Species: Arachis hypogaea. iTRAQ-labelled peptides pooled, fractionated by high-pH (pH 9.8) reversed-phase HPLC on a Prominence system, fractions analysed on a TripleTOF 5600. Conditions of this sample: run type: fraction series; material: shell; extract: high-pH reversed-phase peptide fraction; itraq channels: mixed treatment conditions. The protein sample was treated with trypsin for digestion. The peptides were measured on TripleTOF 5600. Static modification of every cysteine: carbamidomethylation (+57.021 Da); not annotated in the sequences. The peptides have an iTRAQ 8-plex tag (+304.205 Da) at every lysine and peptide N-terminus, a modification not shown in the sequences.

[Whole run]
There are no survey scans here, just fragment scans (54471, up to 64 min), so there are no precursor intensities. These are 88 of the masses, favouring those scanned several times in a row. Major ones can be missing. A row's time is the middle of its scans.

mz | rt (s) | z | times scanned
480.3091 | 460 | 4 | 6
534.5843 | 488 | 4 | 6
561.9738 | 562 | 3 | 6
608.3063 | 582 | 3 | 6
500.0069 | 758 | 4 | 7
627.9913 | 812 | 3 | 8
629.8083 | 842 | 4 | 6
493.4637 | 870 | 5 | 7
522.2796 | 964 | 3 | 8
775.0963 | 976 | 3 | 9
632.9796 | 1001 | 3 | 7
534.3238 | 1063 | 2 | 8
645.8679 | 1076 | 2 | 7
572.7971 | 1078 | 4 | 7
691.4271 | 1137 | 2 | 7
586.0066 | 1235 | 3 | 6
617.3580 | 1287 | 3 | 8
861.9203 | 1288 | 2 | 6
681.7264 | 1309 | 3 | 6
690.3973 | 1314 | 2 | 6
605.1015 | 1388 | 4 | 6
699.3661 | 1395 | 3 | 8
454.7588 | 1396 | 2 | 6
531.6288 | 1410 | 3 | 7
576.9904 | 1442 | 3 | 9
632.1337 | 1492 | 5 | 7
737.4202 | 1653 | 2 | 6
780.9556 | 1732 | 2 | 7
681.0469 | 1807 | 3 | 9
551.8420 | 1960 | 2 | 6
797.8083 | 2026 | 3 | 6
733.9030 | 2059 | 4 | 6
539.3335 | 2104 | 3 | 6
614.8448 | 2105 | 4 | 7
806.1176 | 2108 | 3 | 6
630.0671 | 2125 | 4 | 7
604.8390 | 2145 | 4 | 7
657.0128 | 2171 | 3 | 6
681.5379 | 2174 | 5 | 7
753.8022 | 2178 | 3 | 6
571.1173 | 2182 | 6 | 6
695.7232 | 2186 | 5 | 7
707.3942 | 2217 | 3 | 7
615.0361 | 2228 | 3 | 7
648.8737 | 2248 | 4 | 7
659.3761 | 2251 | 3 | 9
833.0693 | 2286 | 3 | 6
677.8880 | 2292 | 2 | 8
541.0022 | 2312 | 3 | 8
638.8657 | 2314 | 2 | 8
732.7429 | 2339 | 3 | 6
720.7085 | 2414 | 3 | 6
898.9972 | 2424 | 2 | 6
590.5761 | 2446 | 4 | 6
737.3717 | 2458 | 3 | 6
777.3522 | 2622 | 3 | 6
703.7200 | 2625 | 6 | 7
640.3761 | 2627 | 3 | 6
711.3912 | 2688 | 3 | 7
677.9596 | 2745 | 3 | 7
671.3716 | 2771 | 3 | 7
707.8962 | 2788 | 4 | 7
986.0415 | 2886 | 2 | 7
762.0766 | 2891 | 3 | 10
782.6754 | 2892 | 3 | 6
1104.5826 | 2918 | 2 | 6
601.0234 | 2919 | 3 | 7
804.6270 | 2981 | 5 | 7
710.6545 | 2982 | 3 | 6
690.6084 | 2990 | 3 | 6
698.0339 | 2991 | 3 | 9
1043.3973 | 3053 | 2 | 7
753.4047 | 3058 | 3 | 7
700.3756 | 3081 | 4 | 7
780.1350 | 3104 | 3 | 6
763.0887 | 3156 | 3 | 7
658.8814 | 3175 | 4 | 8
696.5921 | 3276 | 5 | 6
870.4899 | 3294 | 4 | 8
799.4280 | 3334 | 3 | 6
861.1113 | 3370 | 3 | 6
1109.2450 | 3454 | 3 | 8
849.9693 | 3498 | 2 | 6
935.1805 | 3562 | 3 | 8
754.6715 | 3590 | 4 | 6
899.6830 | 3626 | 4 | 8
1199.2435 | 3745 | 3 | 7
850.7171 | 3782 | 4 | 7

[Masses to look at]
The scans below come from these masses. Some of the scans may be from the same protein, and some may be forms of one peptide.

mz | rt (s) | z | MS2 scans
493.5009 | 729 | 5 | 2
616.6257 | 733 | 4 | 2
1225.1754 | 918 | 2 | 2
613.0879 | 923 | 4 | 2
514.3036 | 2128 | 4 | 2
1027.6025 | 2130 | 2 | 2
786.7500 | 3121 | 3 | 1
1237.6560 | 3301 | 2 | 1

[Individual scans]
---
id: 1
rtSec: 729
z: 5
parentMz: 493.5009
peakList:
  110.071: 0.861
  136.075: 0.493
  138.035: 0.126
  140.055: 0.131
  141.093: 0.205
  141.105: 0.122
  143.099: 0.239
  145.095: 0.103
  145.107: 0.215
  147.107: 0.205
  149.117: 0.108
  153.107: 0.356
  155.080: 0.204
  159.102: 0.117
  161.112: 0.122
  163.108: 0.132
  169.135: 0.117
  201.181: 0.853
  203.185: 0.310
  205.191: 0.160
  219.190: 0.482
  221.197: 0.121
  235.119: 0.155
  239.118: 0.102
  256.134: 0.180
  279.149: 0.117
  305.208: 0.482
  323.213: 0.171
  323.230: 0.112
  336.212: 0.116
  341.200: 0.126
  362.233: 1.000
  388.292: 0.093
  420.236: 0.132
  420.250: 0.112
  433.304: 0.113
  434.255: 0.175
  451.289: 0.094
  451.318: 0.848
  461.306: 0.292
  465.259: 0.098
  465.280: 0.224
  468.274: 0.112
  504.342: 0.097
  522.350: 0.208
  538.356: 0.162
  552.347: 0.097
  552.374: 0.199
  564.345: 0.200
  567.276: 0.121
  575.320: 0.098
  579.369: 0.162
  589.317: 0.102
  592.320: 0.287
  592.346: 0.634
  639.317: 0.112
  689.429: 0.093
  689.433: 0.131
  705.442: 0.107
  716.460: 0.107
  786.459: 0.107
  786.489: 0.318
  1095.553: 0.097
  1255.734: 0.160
Match: GMVLAKPGTITPHTK, 98%
From: Elongation factor Tu (Ahy_B03g068713, A0A445AB33)
Annotation: H immonium = 110.071; y3-H2O²⁺ = 336.212; b1 = 362.233; y1 = 451.318; a2 = 465.280; y2 = 552.374; a3 = 564.345; b3 = 592.346; y3 = 689.429; y4 = 786.489; y9 = 1255.734

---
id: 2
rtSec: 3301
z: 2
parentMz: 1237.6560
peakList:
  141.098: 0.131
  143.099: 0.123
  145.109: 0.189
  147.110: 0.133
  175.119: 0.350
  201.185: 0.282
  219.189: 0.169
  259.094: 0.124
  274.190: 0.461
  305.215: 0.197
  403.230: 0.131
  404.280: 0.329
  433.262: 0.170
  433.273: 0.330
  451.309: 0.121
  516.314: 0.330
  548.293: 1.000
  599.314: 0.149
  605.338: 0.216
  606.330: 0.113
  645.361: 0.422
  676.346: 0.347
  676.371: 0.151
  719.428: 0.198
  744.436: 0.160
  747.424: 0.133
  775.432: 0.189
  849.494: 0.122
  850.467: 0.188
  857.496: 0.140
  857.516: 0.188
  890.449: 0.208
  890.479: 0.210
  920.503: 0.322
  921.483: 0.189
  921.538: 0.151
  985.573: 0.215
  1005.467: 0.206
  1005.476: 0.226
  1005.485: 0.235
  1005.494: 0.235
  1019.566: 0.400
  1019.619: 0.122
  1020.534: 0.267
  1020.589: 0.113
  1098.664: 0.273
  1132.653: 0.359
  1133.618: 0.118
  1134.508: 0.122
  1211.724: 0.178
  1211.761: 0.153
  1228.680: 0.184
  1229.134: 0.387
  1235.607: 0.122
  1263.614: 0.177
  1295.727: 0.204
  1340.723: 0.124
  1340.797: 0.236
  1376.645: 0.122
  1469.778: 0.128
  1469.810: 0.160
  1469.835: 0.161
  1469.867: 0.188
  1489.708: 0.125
Match: QDQVDDEELLQLVELEVR, 99%
From: Elongation factor Tu (Ahy_B03g068713, A0A445AB33)
Annotation: y1 = 175.119; EE internal = 259.094; y2 = 274.190; intact tag = 305.215; y3 = 403.230; b1 = 433.273; y4 = 516.314; b2 = 548.293; y5 = 645.361; b3 = 676.346; y6 = 744.436; a4 = 747.424; b4 = 775.432; y7 = 857.516; b5 = 890.449; y8 = 985.573; b6 = 1005.476; y9 = 1098.664; b7 = 1134.508; y10 = 1211.724; precursor-NH3²⁺ = 1229.134; y11 = 1340.797; b9 = 1376.645; y12 = 1469.810; b10 = 1489.708

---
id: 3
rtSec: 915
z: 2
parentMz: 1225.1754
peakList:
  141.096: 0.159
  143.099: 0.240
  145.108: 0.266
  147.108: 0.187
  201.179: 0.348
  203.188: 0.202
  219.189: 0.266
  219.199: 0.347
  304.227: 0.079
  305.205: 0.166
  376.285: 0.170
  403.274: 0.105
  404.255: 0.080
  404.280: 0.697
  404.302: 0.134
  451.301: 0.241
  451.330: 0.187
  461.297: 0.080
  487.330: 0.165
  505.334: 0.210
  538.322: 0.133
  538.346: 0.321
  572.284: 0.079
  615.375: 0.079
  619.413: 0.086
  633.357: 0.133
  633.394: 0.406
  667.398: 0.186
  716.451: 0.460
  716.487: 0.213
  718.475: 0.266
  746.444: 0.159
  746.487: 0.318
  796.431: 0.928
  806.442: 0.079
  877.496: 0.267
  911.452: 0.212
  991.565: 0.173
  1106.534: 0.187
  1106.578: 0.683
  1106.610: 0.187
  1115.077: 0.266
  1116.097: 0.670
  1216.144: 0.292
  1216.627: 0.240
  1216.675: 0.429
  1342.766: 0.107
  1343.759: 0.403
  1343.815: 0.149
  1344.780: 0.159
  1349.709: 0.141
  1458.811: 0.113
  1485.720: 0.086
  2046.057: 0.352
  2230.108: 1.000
Match: VTQIMNDKDEESK, 99%
From: Elongation factor Tu (Ahy_B03g068713, A0A445AB33)
Annotation: a1 = 376.285; b1 = 404.280; b2 = 505.334; y2 = 538.346; b3-H2O = 615.375; b3 = 633.394; y3 = 667.398; y4 = 796.431; b5 = 877.496; y5 = 911.452; b6 = 991.565; b7 = 1106.578; precursor-H2O²⁺ = 1216.144; precursor-NH3²⁺ = 1216.675; y6 = 1343.759; y7 = 1458.811; y12 = 2046.057

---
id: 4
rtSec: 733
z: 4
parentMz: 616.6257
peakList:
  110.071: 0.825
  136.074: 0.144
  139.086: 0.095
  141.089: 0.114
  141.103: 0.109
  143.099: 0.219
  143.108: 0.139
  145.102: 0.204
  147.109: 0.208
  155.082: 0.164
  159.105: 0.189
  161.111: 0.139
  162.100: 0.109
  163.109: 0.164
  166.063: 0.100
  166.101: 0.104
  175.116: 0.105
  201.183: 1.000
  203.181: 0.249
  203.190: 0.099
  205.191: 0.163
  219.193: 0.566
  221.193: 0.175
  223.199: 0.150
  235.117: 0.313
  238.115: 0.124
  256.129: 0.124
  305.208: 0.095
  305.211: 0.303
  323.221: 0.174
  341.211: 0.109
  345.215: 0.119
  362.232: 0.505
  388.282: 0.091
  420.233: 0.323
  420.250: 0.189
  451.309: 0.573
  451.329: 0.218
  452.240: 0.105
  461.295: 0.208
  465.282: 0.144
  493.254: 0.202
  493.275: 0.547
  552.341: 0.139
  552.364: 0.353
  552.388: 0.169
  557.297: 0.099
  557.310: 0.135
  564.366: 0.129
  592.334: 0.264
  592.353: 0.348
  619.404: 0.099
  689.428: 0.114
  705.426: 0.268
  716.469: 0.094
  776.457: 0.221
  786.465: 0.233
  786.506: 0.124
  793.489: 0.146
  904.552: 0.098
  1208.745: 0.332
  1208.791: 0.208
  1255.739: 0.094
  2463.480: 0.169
The same neutral mass as scan 1, in a different charge state and at about the same time. Recurring here: scan 1's b1, b3, y2, y3 and y9.
Match: GMVLAKPGTITPHTK, 99%
From: Elongation factor Tu (Ahy_B03g068713, A0A445AB33)
Annotation: H immonium = 110.071; PGT internal = 256.129; intact tag = 305.211; y3²⁺ = 345.215; b1 = 362.232; a2 = 465.282; b2 = 493.275; y2 = 552.364; b3 = 592.334; y3 = 689.428; b4 = 705.426; b5 = 776.457; y4 = 786.465; b6 = 1208.745; y9 = 1255.739; precursor = 2463.480

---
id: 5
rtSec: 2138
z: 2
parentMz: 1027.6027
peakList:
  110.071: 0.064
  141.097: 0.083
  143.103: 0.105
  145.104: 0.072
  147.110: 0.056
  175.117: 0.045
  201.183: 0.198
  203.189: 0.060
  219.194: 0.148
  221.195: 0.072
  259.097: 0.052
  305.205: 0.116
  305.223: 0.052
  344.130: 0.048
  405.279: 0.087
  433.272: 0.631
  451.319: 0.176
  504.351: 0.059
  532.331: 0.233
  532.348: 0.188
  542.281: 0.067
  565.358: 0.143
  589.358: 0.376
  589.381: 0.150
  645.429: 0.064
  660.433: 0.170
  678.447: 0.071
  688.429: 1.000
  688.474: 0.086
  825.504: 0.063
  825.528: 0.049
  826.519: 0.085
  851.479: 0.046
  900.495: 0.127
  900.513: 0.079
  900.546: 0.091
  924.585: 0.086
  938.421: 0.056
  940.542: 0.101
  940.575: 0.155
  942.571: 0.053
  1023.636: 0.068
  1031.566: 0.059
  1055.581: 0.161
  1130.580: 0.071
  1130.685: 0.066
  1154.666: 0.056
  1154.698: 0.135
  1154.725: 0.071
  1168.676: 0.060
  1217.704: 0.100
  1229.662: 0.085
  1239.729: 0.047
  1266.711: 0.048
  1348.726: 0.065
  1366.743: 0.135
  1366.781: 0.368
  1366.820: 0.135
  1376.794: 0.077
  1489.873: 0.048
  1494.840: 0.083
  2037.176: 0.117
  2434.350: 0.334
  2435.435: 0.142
Match: QVGVPN(+0.98)MVVFLNK, 98%
From: Elongation factor Tu (Ahy_B03g068713, A0A445AB33)
Annotation: PN(+0.98)M internal = 344.130; a1 = 405.279; b1 = 433.272; y1 = 451.319; a2 = 504.351; b2 = 532.348; y2 = 565.358; b3 = 589.358; y3-H2O = 660.433; y3 = 678.447; b4 = 688.429; y4 = 825.504; b6 = 900.513; y5 = 924.585; y6 = 1023.636; b7 = 1031.566; y7 = 1154.698; y9 = 1366.781

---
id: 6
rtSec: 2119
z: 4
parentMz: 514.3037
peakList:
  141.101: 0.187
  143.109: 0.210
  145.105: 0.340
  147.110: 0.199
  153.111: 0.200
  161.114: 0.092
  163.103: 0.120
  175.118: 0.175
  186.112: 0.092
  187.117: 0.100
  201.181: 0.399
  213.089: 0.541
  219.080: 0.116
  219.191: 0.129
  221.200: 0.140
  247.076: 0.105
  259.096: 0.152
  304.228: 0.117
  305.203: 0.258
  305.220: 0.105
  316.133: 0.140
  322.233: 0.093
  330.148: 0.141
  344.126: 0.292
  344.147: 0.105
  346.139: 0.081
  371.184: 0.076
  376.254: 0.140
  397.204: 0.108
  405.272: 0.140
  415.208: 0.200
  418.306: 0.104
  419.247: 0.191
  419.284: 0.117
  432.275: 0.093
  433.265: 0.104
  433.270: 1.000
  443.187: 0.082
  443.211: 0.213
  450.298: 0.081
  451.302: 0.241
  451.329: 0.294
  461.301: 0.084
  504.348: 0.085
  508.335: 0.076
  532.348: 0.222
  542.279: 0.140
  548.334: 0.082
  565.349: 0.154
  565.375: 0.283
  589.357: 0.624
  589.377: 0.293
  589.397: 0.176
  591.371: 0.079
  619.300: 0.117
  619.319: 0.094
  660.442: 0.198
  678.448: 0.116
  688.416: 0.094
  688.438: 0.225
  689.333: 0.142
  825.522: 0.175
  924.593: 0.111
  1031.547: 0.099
Same neutral mass as scan 5, in a different charge state and at about the same time. The peaks in common include scan 5's b2, b3, b4, b7, y1, y3, y4 and y5.
Match: QVGVPN(+0.98)MVVFLNK, 90%
From: Elongation factor Tu (Ahy_B03g068713, A0A445AB33)
Annotation: a1 = 405.272; b1 = 433.270; y1 = 451.329; a2 = 504.348; b2 = 532.348; y2-NH3 = 548.334; y2 = 565.375; b3 = 589.357; y3-H2O = 660.442; y3 = 678.448; b4 = 688.438; PN(+0.98)MVVF internal = 689.333; y4 = 825.522; y5 = 924.593; b7 = 1031.547

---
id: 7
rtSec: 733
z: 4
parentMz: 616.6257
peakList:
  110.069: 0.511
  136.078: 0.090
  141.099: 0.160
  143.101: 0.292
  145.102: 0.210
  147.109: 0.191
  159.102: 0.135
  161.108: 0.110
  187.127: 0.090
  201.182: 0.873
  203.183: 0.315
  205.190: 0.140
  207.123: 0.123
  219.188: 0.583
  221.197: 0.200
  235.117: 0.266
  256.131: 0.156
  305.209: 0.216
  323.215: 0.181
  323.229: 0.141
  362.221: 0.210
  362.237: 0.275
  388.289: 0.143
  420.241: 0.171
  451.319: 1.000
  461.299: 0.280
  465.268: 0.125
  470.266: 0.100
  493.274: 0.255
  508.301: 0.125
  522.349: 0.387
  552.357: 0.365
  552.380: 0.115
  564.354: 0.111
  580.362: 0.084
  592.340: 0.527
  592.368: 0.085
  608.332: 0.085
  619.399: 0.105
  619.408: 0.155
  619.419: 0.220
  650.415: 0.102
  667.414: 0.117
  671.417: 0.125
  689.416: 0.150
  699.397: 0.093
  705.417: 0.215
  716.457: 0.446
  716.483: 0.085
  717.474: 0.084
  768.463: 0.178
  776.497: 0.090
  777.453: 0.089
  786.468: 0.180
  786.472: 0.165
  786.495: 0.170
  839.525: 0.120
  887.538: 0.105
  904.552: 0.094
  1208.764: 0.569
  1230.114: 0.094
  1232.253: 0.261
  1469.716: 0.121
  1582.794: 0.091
The same precursor as scan 4 and at about the same time. Shared peaks include scan 4's b1, b2, b3, b4, b6, y2, y3 and y4.
Match: GMVLAKPGTITPHTK, 99%
From: Elongation factor Tu (Ahy_B03g068713, A0A445AB33)
Annotation: H immonium = 110.069; PGT internal = 256.131; b1 = 362.237; y1 = 451.319; b2 = 493.274; y2 = 552.357; a3 = 564.354; b3 = 592.340; y3-H2O = 671.417; y3 = 689.416; b4 = 705.417; y4-H2O = 768.463; y4 = 786.472; b11²⁺ = 839.525; y5 = 887.538; b6 = 1208.764; precursor²⁺ = 1232.253

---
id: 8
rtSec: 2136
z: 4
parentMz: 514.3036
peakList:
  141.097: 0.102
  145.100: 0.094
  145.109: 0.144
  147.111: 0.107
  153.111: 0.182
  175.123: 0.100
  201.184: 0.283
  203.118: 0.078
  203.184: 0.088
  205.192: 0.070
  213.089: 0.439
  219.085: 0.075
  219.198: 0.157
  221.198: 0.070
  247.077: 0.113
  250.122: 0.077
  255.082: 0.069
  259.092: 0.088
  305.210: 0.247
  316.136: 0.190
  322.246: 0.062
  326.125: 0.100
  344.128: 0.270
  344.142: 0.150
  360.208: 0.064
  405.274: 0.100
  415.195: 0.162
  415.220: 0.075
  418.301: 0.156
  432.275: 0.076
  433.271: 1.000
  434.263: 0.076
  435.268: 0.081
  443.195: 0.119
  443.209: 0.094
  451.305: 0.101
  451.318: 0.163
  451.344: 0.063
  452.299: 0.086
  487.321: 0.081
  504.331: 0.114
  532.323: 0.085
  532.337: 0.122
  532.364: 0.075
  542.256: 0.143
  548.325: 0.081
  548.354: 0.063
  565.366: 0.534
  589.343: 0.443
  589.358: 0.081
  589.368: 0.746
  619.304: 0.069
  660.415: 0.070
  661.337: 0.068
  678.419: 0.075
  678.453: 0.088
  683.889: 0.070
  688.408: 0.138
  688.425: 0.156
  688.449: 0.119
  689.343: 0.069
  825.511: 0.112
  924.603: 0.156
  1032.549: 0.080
The same precursor as scan 6 and at about the same time. Recurring here: scan 6's b1, b2, b3, b4, y1, y2, y3 and y4.
Match: QVGVPN(+0.98)MVVFLNK, 85%
From: Elongation factor Tu (Ahy_B03g068713, A0A445AB33)
Annotation: intact tag = 305.210; PN(+0.98)M internal = 344.128; a1 = 405.274; b1 = 433.271; VPN(+0.98)M internal = 443.195; y1 = 451.318; b2 = 532.337; y2-NH3 = 548.325; y2 = 565.366; b3 = 589.358; y3 = 678.453; y9²⁺ = 683.889; b4 = 688.425; y4 = 825.511

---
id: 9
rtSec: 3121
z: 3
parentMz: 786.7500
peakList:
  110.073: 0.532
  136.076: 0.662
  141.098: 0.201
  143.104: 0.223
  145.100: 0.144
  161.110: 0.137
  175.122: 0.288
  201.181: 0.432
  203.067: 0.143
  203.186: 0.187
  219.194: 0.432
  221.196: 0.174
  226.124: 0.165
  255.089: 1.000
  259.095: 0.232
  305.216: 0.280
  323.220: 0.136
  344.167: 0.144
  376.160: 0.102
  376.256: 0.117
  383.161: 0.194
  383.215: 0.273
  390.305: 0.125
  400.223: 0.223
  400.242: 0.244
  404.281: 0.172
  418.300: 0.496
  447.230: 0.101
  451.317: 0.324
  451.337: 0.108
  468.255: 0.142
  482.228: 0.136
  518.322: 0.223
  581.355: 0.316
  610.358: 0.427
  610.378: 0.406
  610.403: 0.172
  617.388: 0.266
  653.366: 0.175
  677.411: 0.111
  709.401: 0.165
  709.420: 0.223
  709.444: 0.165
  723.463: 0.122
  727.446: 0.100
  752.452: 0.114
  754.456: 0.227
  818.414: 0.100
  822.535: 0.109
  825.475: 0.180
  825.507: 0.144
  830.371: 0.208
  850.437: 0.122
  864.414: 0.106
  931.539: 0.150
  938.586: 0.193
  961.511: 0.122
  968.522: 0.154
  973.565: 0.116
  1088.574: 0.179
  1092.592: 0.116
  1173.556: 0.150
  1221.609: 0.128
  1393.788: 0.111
Match: IYQLM(+15.99)DSVDSYIPIPQR, 99%
From: Elongation factor Tu (Ahy_B03g068713, A0A445AB33)
Annotation: Y immonium = 136.076; y1 = 175.122; a1 = 390.305; y3 = 400.223; b1 = 418.300; b2 = 581.355; y5 = 610.358; b3 = 709.420; y6 = 723.463; y8 = 973.565; y9 = 1088.574

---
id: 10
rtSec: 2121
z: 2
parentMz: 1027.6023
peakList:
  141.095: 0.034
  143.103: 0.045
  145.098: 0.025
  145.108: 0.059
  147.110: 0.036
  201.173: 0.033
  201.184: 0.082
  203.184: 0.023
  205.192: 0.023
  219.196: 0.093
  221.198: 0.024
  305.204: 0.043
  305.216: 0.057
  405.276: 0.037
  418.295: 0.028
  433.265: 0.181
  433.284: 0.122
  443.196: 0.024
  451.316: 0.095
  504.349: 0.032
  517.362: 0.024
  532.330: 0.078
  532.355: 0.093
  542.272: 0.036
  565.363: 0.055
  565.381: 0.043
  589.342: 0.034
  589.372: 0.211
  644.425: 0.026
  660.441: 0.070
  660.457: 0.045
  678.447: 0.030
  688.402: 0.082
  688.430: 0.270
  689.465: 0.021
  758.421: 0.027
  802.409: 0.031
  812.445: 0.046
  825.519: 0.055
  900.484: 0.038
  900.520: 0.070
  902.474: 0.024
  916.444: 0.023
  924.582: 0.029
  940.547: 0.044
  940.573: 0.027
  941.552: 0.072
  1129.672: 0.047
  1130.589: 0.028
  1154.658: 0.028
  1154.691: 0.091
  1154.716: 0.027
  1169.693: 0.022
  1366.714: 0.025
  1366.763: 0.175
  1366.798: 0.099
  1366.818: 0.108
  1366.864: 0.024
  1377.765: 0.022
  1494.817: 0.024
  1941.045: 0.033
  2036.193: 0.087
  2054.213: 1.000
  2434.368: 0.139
Same precursor as scan 5 and at about the same time. The peaks in common include that scan's b6, y1, y2, y3, y4, y5, y7 and y9.
Match: QVGVPN(+0.98)MVVFLNK, 98%
From: Elongation factor Tu (Ahy_B03g068713, A0A445AB33)
Annotation: a1 = 405.276; b1 = 433.265; VPN(+0.98)M internal = 443.196; y1 = 451.316; a2 = 504.349; b2 = 532.330; y2 = 565.363; b3 = 589.372; y3 = 678.447; b4 = 688.430; y4 = 825.519; b6 = 900.520; y5 = 924.582; y7 = 1154.691; y9 = 1366.763

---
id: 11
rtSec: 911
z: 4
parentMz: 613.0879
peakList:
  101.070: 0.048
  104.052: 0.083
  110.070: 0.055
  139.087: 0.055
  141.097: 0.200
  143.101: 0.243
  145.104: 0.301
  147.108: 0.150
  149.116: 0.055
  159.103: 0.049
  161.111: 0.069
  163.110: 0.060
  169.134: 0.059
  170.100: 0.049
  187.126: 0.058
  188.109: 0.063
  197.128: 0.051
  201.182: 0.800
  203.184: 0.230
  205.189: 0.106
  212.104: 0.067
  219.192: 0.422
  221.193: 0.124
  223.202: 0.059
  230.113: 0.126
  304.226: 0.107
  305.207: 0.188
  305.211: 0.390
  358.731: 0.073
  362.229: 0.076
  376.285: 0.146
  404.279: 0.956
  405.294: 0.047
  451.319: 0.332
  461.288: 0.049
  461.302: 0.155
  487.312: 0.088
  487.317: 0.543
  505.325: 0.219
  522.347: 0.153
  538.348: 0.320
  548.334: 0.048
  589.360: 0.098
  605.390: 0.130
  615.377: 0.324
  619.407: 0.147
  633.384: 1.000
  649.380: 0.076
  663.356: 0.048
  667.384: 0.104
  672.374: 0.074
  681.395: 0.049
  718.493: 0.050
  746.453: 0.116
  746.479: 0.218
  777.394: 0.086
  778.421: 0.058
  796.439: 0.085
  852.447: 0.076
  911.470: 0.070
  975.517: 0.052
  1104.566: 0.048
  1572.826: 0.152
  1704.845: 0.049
The same neutral mass as scan 3, in a different charge state and at about the same time. Recurring here: that scan's b1, b2, b3, y2, y3, y4 and y5.
Match: VTQIMNDKDEESK, 99%
From: Elongation factor Tu (Ahy_B03g068713, A0A445AB33)
Annotation: Q immonium = 101.070; M immonium = 104.052; TQ-H2O internal = 212.104; TQ internal = 230.113; intact tag = 305.211; a1 = 376.285; b1 = 404.279; y1 = 451.319; b2-H2O = 487.317; b2 = 505.325; y2 = 538.348; DK internal = 548.334; a3 = 605.390; b3-H2O = 615.377; b3 = 633.384; y3-H2O = 649.380; DKD internal = 663.356; y3 = 667.384; y6²⁺ = 672.374; b4 = 746.479; y4-H2O = 778.421; y4 = 796.439; y9²⁺ = 852.447; y5 = 911.470; y8 = 1572.826

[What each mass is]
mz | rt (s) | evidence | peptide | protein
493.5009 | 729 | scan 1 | GMVLAKPGTITPHTK | Elongation factor Tu (A0A445AB33)
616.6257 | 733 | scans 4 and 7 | GMVLAKPGTITPHTK | Elongation factor Tu (A0A445AB33)
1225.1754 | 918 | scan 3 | VTQIMNDKDEESK | Elongation factor Tu (A0A445AB33)
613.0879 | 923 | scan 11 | VTQIMNDKDEESK | Elongation factor Tu (A0A445AB33)
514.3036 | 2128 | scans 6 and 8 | QVGVPN(+0.98)MVVFLNK | Elongation factor Tu (A0A445AB33)
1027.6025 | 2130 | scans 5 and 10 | QVGVPN(+0.98)MVVFLNK | Elongation factor Tu (A0A445AB33)
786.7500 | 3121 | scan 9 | IYQLM(+15.99)DSVDSYIPIPQR | Elongation factor Tu (A0A445AB33)
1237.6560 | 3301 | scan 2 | QDQVDDEELLQLVELEVR | Elongation factor Tu (A0A445AB33)

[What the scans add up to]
- Scans 1, 2, 3, 4, 5, 6, 7, 8, 9, 10 and 11: 5 peptides of Elongation factor Tu (Ahy_B03g068713, A0A445AB33). These scans cover residues 205-235, 279-295, 380-394 and 432-444 of its 489 residues.